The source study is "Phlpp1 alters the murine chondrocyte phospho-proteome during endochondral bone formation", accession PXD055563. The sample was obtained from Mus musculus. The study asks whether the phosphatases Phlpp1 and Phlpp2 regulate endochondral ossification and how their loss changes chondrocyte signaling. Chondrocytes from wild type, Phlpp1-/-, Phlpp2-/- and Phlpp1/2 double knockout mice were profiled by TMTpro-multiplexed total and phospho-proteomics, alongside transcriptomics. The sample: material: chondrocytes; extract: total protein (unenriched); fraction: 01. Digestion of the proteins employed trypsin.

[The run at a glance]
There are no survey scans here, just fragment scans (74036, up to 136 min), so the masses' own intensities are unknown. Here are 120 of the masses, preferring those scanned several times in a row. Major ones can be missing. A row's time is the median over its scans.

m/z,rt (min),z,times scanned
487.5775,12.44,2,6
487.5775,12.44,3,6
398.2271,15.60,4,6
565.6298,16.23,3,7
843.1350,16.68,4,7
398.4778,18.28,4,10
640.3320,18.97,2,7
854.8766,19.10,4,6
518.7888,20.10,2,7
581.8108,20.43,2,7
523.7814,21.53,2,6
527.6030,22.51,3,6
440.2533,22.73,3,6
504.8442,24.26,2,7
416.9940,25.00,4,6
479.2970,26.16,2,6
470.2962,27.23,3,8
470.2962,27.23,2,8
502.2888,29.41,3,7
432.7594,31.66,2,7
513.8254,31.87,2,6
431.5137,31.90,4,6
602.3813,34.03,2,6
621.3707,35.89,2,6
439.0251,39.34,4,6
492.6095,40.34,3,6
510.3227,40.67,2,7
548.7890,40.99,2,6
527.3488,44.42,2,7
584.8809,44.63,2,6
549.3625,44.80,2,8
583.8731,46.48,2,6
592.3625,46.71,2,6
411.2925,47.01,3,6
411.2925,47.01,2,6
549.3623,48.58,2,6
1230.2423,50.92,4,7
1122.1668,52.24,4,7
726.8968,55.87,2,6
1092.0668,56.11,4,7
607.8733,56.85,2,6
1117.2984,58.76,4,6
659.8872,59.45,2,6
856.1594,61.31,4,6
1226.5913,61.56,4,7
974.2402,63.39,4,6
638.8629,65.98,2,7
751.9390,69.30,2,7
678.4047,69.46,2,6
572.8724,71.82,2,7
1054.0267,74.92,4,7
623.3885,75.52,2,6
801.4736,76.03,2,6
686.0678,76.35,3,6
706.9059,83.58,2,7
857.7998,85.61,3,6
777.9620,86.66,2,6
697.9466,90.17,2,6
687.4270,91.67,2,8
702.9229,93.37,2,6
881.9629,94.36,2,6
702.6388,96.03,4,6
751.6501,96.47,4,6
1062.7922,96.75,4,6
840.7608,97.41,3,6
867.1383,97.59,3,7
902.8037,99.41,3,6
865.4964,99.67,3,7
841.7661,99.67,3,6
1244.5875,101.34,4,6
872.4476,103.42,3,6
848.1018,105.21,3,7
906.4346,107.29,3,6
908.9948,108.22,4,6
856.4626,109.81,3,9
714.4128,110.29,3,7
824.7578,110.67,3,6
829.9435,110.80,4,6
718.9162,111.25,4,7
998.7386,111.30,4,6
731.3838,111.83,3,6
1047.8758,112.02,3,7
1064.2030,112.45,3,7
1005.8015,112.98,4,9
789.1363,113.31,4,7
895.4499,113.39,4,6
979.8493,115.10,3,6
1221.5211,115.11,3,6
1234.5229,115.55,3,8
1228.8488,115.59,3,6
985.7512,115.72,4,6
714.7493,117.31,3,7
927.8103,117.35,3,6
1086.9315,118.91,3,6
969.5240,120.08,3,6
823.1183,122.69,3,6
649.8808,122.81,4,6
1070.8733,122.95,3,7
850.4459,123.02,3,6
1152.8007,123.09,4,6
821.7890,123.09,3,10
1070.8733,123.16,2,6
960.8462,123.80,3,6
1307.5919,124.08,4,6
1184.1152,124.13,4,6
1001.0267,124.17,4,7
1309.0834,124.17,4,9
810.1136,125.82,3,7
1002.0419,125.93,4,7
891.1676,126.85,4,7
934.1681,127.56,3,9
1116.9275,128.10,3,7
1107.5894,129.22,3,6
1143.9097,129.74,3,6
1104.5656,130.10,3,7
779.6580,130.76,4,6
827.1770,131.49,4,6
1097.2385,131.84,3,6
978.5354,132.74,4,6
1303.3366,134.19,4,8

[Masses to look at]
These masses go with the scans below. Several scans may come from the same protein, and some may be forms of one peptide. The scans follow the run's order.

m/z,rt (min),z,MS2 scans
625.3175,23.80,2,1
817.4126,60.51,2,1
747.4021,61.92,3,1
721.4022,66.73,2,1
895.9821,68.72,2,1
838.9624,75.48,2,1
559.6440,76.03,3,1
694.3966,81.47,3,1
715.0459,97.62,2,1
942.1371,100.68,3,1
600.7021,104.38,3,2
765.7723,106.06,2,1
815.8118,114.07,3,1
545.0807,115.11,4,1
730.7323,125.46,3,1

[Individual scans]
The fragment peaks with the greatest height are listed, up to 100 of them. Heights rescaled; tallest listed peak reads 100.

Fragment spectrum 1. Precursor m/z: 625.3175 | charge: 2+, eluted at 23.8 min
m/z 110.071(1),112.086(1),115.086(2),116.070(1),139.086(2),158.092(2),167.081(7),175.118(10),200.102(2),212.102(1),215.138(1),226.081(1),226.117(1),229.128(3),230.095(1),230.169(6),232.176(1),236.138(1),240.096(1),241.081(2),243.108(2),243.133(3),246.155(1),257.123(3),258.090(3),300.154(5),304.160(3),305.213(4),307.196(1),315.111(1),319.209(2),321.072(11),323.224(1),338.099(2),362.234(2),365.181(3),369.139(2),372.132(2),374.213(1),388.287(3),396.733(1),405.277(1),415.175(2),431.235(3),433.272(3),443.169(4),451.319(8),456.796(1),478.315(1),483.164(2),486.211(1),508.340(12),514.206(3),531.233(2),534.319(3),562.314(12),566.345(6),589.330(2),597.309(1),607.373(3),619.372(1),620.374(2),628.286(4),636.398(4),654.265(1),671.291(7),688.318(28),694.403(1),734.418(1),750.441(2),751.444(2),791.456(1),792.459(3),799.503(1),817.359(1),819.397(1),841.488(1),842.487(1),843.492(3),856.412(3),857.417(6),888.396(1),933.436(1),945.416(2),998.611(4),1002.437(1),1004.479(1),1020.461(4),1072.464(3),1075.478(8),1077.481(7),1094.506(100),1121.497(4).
Shortlist:
  (+304.21)-GAEPC(+57.02)GGAAR [secure, 99%]
From: Ubiquitin-conjugating enzyme E2 C (Ube2c, Q9D1C1)
Fragment matches:
112.086: imm. R-NH3
158.092: y1-NH3
175.118: y1
200.102: internal GAA
229.128: y2-NH3
246.155: y2
257.123: internal GGAA
305.213: cleaved tag
315.111: internal PC(+57.02)G
362.234: b1
372.132: internal PC(+57.02)GG
374.213: y4
405.277: a2
431.235: y5
433.272: b2
443.169: internal PC(+57.02)GGA
514.206: internal PC(+57.02)GGAA
534.319: a3
562.314: b3
671.291: y7-NH3
688.318: y7
817.359: y8
819.397: b5
888.396: y9
933.436: b7
1004.479: b8

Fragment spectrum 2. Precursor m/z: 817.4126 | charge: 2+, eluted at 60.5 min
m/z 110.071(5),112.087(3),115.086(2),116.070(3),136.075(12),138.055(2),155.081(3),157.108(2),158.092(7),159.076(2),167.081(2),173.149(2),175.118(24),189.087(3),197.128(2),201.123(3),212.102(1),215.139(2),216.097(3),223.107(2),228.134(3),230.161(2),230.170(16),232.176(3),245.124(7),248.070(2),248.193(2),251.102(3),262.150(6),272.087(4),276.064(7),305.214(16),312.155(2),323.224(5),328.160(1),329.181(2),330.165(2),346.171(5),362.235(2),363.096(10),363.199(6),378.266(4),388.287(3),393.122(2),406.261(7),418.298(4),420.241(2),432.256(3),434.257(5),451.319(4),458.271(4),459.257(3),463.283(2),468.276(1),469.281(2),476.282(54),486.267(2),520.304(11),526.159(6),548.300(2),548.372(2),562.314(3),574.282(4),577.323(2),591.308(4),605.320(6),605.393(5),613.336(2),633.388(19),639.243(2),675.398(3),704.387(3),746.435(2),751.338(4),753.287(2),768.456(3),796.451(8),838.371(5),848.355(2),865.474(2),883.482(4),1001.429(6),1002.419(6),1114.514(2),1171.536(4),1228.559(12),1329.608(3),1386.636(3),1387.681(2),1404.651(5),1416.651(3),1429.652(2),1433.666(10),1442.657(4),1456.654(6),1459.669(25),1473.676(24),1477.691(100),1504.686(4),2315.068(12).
Shortlist:
  (+304.21)-TGGLYSC(+57.02)DITSR [secure, 99%]
From: Integrin alpha-6 (Itga6, Q61739)
Fragment matches:
112.087: imm. R-NH3
136.075: imm. Y
157.108: y1-H2O
158.092: y1-NH3
175.118: y1
228.134: internal GGL
245.124: y2-NH3
262.150: y2
305.214: cleaved tag
312.155: internal DIT-H2O
330.165: internal DIT
346.171: y3-NH3
363.096: internal SC(+57.02)D
363.199: y3
378.266: a1
406.261: b1
458.271: y4-H2O
459.257: y4-NH3
463.283: b2
476.282: y4
520.304: b3
526.159: internal YSC(+57.02)D
574.282: y5-NH3
591.308: y5
605.393: a4
633.388: b4
751.338: y6
768.456: a5
796.451: b5
838.371: y7
865.474: b6-H2O
883.482: b6
1001.429: y8
1114.514: y9
1171.536: y10
1228.559: y11

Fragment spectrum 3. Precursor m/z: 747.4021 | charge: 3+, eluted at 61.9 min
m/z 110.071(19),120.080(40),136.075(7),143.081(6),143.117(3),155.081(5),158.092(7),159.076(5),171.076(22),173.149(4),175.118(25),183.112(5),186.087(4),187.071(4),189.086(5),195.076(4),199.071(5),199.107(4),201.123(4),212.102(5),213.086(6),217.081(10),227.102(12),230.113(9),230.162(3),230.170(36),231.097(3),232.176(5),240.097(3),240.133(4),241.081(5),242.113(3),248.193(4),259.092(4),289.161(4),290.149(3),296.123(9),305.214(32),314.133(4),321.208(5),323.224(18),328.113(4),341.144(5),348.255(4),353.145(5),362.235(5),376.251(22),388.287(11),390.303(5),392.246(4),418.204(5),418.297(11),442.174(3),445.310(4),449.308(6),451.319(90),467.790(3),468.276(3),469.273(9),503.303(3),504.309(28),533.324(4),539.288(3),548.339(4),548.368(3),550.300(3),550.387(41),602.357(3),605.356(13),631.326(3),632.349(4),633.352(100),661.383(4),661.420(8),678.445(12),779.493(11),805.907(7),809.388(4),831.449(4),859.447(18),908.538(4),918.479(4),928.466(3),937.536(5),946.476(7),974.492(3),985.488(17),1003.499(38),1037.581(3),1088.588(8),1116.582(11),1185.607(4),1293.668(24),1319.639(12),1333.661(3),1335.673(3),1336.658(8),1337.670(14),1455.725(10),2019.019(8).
Shortlist:
  (+304.21)-AQEPESGLSEETQVK(+304.21) [secure, 99%]
From: DNA-dependent protein kinase catalytic subunit (Prkdc, P97313)
Fragment matches:
183.112: internal LS-H2O
189.086: internal ES-CO
199.071: internal ES-H2O
199.107: internal EP-CO
201.123: internal LS
212.102: internal TQ-H2O
213.086: internal ET-H2O
217.081: internal ES
227.102: internal EP
230.113: internal TQ
231.097: internal ET
241.081: internal EE-H2O
259.092: internal EE
296.123: internal PES-H2O
305.214: cleaved tag
314.133: internal PES
348.255: a1
376.251: b1
451.319: y1
504.309: b2
550.387: y2
605.356: a3
633.352: b3
661.420: y3-NH3
678.445: y3
779.493: y4
831.449: a5
859.447: b5
908.538: y5
918.479: a6
928.466: b6-H2O
946.476: b6
985.488: b7-H2O
1003.499: b7
1037.581: y6
1088.588: a8
1116.582: b8
1185.607: b9-H2O

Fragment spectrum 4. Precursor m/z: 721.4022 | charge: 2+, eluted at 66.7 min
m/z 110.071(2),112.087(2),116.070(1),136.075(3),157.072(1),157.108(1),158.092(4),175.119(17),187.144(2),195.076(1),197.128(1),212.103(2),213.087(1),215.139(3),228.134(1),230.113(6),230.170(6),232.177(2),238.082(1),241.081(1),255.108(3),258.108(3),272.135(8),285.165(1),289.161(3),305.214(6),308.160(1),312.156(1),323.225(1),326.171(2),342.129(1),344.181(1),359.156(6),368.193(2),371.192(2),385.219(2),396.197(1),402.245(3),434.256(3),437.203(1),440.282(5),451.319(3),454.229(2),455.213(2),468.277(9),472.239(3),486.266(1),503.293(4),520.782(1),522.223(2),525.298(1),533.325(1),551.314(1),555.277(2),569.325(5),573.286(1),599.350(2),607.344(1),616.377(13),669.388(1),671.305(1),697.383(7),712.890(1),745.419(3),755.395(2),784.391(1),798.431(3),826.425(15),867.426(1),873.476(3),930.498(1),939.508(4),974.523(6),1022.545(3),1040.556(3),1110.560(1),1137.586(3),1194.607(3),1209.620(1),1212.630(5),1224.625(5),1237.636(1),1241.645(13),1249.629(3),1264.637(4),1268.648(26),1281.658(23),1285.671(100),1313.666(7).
Shortlist:
  (+304.21)-YTQELTLNR [secure, 99%]
From: Integrin alpha-6 (Itga6, Q61739)
Fragment matches:
112.087: imm. R-NH3
136.075: imm. Y
157.108: y1-H2O
158.092: y1-NH3
175.119: y1
272.135: y2-NH3
289.161: y2
305.214: cleaved tag
326.171: internal ELT-H2O
344.181: internal ELT
359.156: internal TQE
371.192: internal QEL
385.219: y3-NH3
402.245: y3
440.282: a1
468.277: b1
472.239: internal TQEL
486.266: y4-NH3
503.293: y4
551.314: b2-H2O
569.325: b2
599.350: y5-NH3
616.377: y5
669.388: a3
697.383: b3
712.890: precursor-NH3^2
745.419: y6
798.431: a4
826.425: b4
873.476: y7
939.508: b5
974.523: y8
1022.545: b6-H2O
1040.556: b6

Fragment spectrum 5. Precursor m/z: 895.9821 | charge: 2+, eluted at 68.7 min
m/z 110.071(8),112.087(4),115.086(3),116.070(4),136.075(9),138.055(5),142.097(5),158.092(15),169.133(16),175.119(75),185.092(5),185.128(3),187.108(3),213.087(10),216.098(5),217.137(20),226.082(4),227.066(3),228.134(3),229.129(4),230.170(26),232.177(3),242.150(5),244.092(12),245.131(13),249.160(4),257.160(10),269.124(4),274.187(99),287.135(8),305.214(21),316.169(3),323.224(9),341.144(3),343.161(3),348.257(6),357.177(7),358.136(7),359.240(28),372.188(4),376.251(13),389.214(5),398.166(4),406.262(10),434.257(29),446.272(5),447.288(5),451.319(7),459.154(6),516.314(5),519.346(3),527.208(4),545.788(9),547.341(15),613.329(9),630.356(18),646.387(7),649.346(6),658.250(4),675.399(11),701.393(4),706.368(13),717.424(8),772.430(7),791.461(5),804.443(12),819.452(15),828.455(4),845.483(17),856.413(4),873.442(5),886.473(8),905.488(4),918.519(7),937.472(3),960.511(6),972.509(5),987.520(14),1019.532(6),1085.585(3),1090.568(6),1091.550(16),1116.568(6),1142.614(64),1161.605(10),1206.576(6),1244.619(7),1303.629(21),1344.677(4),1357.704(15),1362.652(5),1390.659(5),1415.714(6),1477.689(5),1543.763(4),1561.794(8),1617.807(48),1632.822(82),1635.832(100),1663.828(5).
Shortlist:
  (+304.21)-ELQETNAALQDVR [secure, 99%]
From: Cartilage oligomeric matrix protein (Comp, Q9R0G6)
Fragment matches:
112.087: imm. R-NH3
158.092: y1-NH3
175.119: y1
257.160: y2-NH3
269.124: internal TNA-H2O
274.187: y2
287.135: internal TNA
305.214: cleaved tag
343.161: internal QDV
357.177: internal LQD
372.188: y3-NH3
389.214: y3
406.262: a1
434.257: b1
519.346: a2
547.341: b2
613.329: y5-NH3
630.356: y5
675.399: b3
701.393: y6
772.430: y7
804.443: b4
886.473: y8
905.488: b5
987.520: y9
1019.532: b6
1090.568: b7
1116.568: y10
1161.605: b8
1244.619: y11
1357.704: y12

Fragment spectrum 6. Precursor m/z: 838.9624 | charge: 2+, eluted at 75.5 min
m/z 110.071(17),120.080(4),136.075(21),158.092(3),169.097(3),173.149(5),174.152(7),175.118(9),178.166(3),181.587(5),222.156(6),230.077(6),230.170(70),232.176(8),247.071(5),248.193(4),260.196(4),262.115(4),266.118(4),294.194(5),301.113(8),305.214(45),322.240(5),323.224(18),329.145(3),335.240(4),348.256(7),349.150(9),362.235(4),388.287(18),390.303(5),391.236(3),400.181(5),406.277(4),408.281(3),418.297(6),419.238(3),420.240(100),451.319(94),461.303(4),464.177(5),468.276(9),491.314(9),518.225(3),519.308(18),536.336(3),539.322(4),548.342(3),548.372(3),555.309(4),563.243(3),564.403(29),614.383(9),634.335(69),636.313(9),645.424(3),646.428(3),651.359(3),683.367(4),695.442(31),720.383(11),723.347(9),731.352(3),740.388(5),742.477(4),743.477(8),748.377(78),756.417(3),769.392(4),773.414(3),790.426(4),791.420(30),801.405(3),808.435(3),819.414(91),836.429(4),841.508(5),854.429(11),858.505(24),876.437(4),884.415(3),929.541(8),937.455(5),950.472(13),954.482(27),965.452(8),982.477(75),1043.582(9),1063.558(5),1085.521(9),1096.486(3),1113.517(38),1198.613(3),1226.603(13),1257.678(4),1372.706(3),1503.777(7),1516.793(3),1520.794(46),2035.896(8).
Shortlist:
  (+304.21)-DVDNAYMIK(+304.21) [secure, 99%]
From: Keratin, type II cytoskeletal 2 epidermal (KRT2, P35908, Homo sapiens) (or a close relative), a common contaminant
Fragment matches:
136.075: imm. Y
230.077: internal DN
301.113: internal DNA
305.214: cleaved tag
329.145: internal VDN
349.150: internal NAY
400.181: internal VDNA
420.240: b1
451.319: y1
464.177: internal DNAY
491.314: a2
519.308: b2
564.403: y2
634.335: b3
695.442: y3
720.383: a4
731.352: b4-NH3
748.377: b4
791.420: a5
801.405: b5-H2O
819.414: b5
858.505: y4
929.541: y5
954.482: a6
965.452: b6-NH3
982.477: b6
1043.582: y6
1085.521: a7
1096.486: b7-NH3
1113.517: b7
1198.613: a8
1226.603: b8
1257.678: y8
Further peaks fit a co-eluting peptide: (+304.21)-DTDSINLYK(+304.21), charge 2, m/z 838.97; its peaks: y2 614.383, b3 636.313, b4 723.347, b5 836.429, y4 841.508, b6 950.472, b7 1063.558

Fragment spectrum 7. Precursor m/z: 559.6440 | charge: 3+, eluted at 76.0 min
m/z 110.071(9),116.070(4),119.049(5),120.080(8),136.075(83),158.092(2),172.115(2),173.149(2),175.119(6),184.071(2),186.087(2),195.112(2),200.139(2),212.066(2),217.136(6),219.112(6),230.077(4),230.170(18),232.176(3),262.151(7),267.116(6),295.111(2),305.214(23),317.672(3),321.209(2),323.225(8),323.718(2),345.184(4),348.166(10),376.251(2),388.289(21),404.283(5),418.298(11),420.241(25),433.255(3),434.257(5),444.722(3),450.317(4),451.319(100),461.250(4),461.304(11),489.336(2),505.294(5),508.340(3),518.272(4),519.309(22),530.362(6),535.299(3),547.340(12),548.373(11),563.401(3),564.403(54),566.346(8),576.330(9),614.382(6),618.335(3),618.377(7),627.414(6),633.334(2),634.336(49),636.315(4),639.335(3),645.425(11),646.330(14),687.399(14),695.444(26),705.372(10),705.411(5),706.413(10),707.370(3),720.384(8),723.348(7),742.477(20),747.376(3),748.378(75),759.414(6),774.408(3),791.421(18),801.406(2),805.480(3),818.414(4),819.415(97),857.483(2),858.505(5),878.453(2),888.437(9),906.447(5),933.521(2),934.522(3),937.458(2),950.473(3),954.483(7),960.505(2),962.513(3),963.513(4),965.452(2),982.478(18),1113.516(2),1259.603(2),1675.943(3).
The same neutral mass as scan 6, in a different charge state. The peaks in common include scan 6's b4, b5, b6, b7, y1, y2, y3 and y4.
Shortlist:
  (+304.21)-DVDNAYMIK(+304.21) [secure, 99%]
From: Keratin, type II cytoskeletal 2 epidermal (KRT2, P35908, Homo sapiens) (or a close relative), a common contaminant
Fragment matches:
136.075: imm. Y
158.092: internal NA-CO
186.087: internal NA
230.077: internal DN
267.116: internal YM-CO
295.111: internal YM
305.214: cleaved tag
420.241: b1
451.319: y1
519.309: b2
564.403: y2
634.336: b3
695.444: y3
720.384: a4
748.378: b4
791.421: a5
801.406: b5-H2O
819.415: b5
858.505: y4
954.483: a6
965.452: b6-NH3
982.478: b6
1113.516: b7

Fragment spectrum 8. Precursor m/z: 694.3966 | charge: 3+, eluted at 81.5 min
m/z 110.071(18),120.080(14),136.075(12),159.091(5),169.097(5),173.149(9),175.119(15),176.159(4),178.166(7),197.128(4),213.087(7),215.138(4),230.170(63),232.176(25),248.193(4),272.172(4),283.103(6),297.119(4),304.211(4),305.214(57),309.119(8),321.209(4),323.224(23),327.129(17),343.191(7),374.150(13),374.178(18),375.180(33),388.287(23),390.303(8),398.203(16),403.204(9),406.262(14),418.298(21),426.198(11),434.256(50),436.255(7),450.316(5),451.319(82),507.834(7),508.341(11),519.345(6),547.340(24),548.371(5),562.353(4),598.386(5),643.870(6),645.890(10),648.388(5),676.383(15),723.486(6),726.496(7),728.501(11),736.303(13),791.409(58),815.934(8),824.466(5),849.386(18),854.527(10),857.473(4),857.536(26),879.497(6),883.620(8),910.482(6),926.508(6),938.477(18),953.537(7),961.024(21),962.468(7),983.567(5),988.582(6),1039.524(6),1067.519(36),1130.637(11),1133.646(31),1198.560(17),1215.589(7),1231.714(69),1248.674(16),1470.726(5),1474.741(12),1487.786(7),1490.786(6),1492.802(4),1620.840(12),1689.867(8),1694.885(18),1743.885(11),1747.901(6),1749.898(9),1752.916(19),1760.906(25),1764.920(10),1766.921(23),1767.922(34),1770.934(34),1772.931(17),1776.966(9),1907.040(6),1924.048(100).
Shortlist:
  (+304.21)-ELEDFEMK(+304.21)K(+304.21) [secure, 99%]
From: ATP-binding cassette sub-family F member 2 (Abcf2, Q99LE6)
Fragment matches:
120.080: imm. F
305.214: cleaved tag
406.262: a1
434.256: b1
451.319: y1
507.834: y3^2
519.345: a2
547.340: b2
645.890: y5^2
648.388: a3
676.383: b3
791.409: b4
815.934: b8^2
824.466: y8^2
883.620: y2
910.482: a5
938.477: b5
1039.524: a6
1067.519: b6
1198.560: b7

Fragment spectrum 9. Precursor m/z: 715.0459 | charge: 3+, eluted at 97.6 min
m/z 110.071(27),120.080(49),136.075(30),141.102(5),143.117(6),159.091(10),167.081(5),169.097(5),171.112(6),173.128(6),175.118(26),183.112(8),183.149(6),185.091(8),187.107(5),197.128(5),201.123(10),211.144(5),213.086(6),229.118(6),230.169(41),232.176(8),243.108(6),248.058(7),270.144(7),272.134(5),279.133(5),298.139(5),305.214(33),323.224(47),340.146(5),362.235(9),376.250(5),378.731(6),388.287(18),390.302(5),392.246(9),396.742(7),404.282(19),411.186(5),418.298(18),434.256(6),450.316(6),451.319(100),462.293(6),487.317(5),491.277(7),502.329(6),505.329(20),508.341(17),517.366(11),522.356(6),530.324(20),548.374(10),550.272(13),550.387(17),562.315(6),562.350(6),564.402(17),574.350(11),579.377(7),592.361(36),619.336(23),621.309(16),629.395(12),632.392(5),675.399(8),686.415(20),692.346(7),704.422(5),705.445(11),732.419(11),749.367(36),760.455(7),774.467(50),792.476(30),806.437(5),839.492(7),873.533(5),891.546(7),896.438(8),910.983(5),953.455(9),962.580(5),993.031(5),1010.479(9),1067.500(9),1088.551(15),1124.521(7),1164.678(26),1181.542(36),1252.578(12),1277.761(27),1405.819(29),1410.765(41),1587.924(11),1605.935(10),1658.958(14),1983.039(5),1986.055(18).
Shortlist:
  (+304.21)-SISISVAGGGGGFGAAGGFGGR [secure, 99%]
From: Keratin, type II cytoskeletal 2 epidermal (KRT2, P35908, Homo sapiens) (or a close relative), a common contaminant
Fragment matches:
120.080: imm. F
175.118: y1
243.108: internal AGGG
272.134: y3-NH3
305.214: cleaved tag
392.246: b1
487.317: b2-H2O
505.329: b2
550.272: y6
574.350: b3-H2O
592.361: b3
621.309: y7
692.346: y8
705.445: b4
749.367: y9
774.467: b5-H2O
792.476: b5
873.533: b6-H2O
891.546: b6
896.438: y10
953.455: y11
962.580: b7
1010.479: y12
1067.500: y13
1124.521: y14
1181.542: y15
1252.578: y16

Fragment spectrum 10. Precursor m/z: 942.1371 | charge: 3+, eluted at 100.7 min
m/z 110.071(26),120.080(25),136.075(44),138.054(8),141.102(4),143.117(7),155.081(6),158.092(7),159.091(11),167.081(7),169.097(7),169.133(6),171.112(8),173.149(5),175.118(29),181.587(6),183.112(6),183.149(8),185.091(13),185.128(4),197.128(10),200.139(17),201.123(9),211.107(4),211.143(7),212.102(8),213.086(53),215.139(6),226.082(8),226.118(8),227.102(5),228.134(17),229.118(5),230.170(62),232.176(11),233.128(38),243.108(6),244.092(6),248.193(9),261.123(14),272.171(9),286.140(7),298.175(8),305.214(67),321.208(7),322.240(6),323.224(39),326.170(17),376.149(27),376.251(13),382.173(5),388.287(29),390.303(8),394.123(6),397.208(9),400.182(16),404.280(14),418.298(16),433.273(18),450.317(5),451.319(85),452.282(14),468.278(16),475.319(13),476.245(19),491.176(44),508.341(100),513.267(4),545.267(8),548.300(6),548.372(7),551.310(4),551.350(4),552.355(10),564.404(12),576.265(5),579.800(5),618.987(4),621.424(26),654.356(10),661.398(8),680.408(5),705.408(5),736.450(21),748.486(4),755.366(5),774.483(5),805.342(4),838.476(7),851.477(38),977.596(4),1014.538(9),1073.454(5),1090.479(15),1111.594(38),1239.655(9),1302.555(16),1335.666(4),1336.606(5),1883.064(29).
Shortlist:
  NIGDINQDGYPDIAVGAPYDDLGK(+304.21) [secure, 99%]
From: Integrin alpha-6 (Itga6, Q61739)
Fragment matches:
136.075: imm. Y
200.139: a2
211.107: b2-NH3
226.118: internal GAP
228.134: b2
286.140: internal IGD
305.214: cleaved tag
326.170: internal PDI
376.149: internal YPD
382.173: b4-H2O
394.123: internal YDD
397.208: internal PDIA
400.182: b4
451.319: y1
491.176: internal PYDD
508.341: y2
513.267: b5
621.424: y3
736.450: y4
755.366: b7
851.477: y5
1014.538: y6
1073.454: b10-NH3
1090.479: b10
1111.594: y7
1239.655: y9
1302.555: b12

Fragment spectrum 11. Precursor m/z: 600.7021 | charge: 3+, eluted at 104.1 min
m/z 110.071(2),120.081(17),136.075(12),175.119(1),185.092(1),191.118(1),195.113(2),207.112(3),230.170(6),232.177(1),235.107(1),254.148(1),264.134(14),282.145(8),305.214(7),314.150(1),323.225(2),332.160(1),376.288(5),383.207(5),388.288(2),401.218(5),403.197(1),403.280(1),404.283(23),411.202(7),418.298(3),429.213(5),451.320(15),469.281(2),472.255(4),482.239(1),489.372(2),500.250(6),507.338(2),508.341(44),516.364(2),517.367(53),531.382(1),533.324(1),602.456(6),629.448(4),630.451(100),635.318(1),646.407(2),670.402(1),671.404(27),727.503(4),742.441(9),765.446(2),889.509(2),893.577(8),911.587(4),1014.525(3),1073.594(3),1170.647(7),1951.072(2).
Shortlist:
  (+304.21)-VIIPPSFAYGK(+304.21) [secure, 99%]
From: Peptidyl-prolyl cis-trans isomerase FKBP7 (Fkbp7, O54998)
Fragment matches:
120.081: imm. F
136.075: imm. Y
185.092: internal PS
195.113: internal PP
207.112: internal SF-CO
235.107: internal SF
264.134: internal PPS-H2O
282.145: internal PPS
305.214: cleaved tag
314.150: internal PSF-H2O
332.160: internal PSF
376.288: a1
403.197: internal PSFA
404.283: b1
429.213: internal PPSF
451.320: y1
489.372: a2
500.250: internal PPSFA
508.341: y2
517.367: b2
602.456: a3
630.451: b3
671.404: y3
727.503: b4
742.441: y4
889.509: y5
893.577: b6-H2O
911.587: b6
1073.594: y7
1170.647: y8

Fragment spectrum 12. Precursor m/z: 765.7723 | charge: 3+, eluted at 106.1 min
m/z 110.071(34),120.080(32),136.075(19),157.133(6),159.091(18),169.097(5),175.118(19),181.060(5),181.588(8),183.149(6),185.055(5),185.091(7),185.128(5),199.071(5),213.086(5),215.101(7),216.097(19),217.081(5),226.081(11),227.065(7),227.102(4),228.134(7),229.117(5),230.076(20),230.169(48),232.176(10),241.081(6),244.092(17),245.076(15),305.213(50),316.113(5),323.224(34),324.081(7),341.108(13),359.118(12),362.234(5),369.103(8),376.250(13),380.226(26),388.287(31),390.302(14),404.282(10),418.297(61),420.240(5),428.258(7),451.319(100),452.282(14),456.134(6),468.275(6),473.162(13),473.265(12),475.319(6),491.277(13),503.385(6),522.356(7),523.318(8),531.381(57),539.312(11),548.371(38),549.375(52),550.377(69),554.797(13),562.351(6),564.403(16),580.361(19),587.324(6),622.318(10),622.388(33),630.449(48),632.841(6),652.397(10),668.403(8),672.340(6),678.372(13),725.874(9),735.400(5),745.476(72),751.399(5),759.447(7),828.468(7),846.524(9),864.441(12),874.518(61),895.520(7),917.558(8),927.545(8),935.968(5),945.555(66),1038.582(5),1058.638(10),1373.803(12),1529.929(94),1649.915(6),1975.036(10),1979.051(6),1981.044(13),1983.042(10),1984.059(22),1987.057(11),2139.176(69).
Shortlist:
  (+304.21)-ADMIELLGPRPFAEK(+304.21) [probable, 90%]
From: Mitochondrial inner membrane m-AAA protease component AFG3L1 (Afg3l1, Q920A7)
Fragment matches:
120.080: imm. F
305.213: cleaved tag
376.250: b1
451.319: y1
473.265: b2-H2O
491.277: b2
562.351: y2-H2O
580.361: y2
622.318: b3
735.400: b4
864.441: b5
895.520: y5

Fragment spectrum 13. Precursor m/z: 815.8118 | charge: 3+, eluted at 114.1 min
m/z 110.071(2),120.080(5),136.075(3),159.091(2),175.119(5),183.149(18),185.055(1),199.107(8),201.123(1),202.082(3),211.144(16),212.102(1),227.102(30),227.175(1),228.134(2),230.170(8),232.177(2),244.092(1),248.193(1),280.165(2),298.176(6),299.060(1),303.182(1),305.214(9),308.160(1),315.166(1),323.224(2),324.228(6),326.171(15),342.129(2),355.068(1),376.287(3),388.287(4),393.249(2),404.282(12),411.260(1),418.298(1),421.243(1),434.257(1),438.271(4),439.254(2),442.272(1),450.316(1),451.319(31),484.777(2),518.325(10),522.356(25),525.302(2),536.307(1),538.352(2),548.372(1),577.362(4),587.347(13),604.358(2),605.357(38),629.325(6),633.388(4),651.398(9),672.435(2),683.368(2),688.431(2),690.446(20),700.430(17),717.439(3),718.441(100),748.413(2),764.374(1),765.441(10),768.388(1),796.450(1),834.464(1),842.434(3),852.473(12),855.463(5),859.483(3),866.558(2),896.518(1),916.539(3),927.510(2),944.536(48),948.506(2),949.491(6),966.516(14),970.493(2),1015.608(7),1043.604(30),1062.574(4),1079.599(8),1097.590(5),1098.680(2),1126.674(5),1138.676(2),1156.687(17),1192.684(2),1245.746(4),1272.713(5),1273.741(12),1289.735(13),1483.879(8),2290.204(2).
Shortlist:
  (+304.21)-VNSLPEVLPILNSNEAK(+304.21) [secure, 99%]
From: Integrin alpha-6 (Itga6, Q61739)
Fragment matches:
183.149: internal LP-CO
199.107: internal PE-CO
201.123: internal SL
202.082: internal NS
211.144: internal LP
227.102: internal PE
227.175: internal IL
228.134: internal LN
244.092: internal NE
280.165: internal SLP-H2O
298.176: internal SLP
305.214: cleaved tag
308.160: internal PEV-H2O
315.166: internal NSL
324.228: internal LPI
326.171: internal PEV
376.287: a1
404.282: b1
438.271: internal PILN
439.254: internal LPEV
451.319: y1
518.325: b2
522.356: y2
525.302: internal PILNS
536.307: internal PEVLP
577.362: a3
587.347: b3-H2O
605.357: b3
633.388: y3-H2O
651.398: y3
690.446: a4
700.430: b4-H2O
718.441: b4
748.413: y4-NH3
765.441: y4
834.464: y5-H2O
852.473: y5
916.539: a6
927.510: b6-NH3
944.536: b6
948.506: y6-H2O
949.491: y6-NH3
966.516: y6
1015.608: a7
1043.604: b7
1062.574: y7-NH3
1079.599: y7
1138.676: b8-H2O
1156.687: b8
1192.684: y8
1272.713: y9-NH3
1289.735: y9
1483.879: y11-H2O

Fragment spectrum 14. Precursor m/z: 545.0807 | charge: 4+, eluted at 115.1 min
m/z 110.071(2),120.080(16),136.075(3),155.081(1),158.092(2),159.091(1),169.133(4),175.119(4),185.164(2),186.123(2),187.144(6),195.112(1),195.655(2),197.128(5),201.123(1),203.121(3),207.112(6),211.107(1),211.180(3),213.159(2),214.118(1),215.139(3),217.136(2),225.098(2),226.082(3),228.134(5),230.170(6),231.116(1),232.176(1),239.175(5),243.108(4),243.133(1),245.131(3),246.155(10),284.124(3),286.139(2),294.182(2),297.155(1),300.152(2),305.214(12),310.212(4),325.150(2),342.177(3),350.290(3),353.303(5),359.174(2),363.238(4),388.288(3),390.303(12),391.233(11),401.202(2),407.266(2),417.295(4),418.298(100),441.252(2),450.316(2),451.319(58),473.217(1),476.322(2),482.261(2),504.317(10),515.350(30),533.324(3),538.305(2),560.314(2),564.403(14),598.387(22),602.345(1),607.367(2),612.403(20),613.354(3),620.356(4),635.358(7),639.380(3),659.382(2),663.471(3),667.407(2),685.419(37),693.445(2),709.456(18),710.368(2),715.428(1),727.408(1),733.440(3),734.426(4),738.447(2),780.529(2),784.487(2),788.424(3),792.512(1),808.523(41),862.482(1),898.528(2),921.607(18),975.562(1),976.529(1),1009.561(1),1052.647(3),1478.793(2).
Shortlist:
  (+304.21)-IPPPVIMVQNVSFK(+304.21) [secure, 99%]
From: ATP-binding cassette sub-family F member 2 (Abcf2, Q99LE6)
Fragment matches:
120.080: imm. F
169.133: internal PV-CO
185.164: internal VI-CO
186.123: internal NV-CO
195.112: internal PP
197.128: internal PV
203.121: internal MV-CO
213.159: internal VI
214.118: internal NV
217.136: internal IM-CO
228.134: internal VQ
231.116: internal MV
243.108: internal QN
245.131: internal IM
294.182: internal PPV
305.214: cleaved tag
310.212: internal PVI
342.177: internal VQN
359.174: internal MVQ
390.303: a1
391.233: internal PPPV
407.266: internal PPVI
418.298: b1
441.252: y5-NH3^2
451.319: y1
473.217: internal MVQN
504.317: internal PPPVI
515.350: b2
538.305: internal PPVIM
598.387: y2
612.403: b3
635.358: internal PPPVIM
667.407: y3-H2O
685.419: y3
709.456: b4
780.529: a5
784.487: y4
808.523: b5
898.528: y5
921.607: b6
1009.561: y6-NH3
1052.647: b7

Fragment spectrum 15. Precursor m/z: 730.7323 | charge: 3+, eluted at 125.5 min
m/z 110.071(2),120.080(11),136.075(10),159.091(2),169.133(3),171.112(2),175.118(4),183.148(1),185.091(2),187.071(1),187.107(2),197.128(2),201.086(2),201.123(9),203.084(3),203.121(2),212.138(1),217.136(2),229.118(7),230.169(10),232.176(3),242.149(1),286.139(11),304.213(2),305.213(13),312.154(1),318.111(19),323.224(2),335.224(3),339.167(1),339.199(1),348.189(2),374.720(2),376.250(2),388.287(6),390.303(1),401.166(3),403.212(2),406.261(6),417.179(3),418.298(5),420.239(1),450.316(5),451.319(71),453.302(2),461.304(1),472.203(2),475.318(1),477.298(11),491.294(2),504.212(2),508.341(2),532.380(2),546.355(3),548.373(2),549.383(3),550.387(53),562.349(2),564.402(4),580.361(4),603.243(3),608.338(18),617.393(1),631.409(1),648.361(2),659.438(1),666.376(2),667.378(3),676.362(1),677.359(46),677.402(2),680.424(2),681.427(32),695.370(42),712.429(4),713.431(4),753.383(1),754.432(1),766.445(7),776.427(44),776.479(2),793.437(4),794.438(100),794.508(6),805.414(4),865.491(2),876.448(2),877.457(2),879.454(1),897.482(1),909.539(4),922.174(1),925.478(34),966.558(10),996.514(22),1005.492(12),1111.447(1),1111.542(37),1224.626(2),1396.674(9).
Shortlist:
  (+304.21)-TAMSVMADLGDLMVK(+304.21) [secure, 99%]
From: 1-acyl-sn-glycerol-3-phosphate acyltransferase beta (Agpat2, Q8K3K7)
Fragment matches:
171.112: internal LG
187.071: internal AD
187.107: internal SV
201.123: internal DL-CO
203.084: internal AM
229.118: internal DL
286.139: internal DLG
305.213: cleaved tag
318.111: internal MAD
401.166: internal DLGD
406.261: b1
417.179: internal VMAD
451.319: y1
477.298: b2
532.380: y2-H2O
550.387: y2
608.338: b3
667.378: a4
677.359: b4-H2O
681.427: y3
695.370: b4
766.445: a5
776.427: b5-H2O
794.438: b5
794.508: y4
897.482: a6
909.539: y5
925.478: b6
966.558: y6
996.514: b7
1111.542: b8
1224.626: b9
1396.674: b11

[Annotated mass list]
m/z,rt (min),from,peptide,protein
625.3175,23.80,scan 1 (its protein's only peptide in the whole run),(+304.21)-GAEPC(+57.02)GGAAR,Ube2c (rests on one peptide)
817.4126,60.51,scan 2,(+304.21)-TGGLYSC(+57.02)DITSR,Itga6
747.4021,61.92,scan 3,(+304.21)-AQEPESGLSEETQVK(+304.21),Prkdc
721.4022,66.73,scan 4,(+304.21)-YTQELTLNR,Itga6
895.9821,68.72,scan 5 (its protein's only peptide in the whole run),(+304.21)-ELQETNAALQDVR,Comp (rests on one peptide)
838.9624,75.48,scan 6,(+304.21)-DVDNAYMIK(+304.21),"KRT2 of Homo sapiens (or a close relative), a contaminant"
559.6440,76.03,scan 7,(+304.21)-DVDNAYMIK(+304.21),"KRT2 of Homo sapiens (or a close relative), a contaminant"
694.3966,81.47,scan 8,(+304.21)-ELEDFEMK(+304.21)K(+304.21),Abcf2
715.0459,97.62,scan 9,(+304.21)-SISISVAGGGGGFGAAGGFGGR,"KRT2 of Homo sapiens (or a close relative), a contaminant"
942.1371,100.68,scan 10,NIGDINQDGYPDIAVGAPYDDLGK(+304.21),Itga6
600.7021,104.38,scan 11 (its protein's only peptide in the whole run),(+304.21)-VIIPPSFAYGK(+304.21),Fkbp7 (rests on one peptide)
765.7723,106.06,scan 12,(+304.21)-ADMIELLGPRPFAEK(+304.21),Afg3l1
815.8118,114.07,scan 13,(+304.21)-VNSLPEVLPILNSNEAK(+304.21),Itga6
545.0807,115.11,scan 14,(+304.21)-IPPPVIMVQNVSFK(+304.21),Abcf2
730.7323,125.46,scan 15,(+304.21)-TAMSVMADLGDLMVK(+304.21),Agpat2

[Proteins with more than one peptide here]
- Scans 2, 4, 10 and 13: 4 peptides of Integrin alpha-6 (Itga6, Q61739). These scans cover residues 80-91, 383-406, 548-556 and 597-613 of its 1091 residues.
- Scans 6, 7 and 9: 2 peptides of Keratin, type II cytoskeletal 2 epidermal (KRT2, P35908, Homo sapiens), a common contaminant. These scans cover residues 71-92 and 288-296 of its 639 residues.
- Scans 8 and 14: 2 peptides of ATP-binding cassette sub-family F member 2 (Abcf2, Q99LE6). These scans cover residues 64-72 and 396-409 of its 628 residues.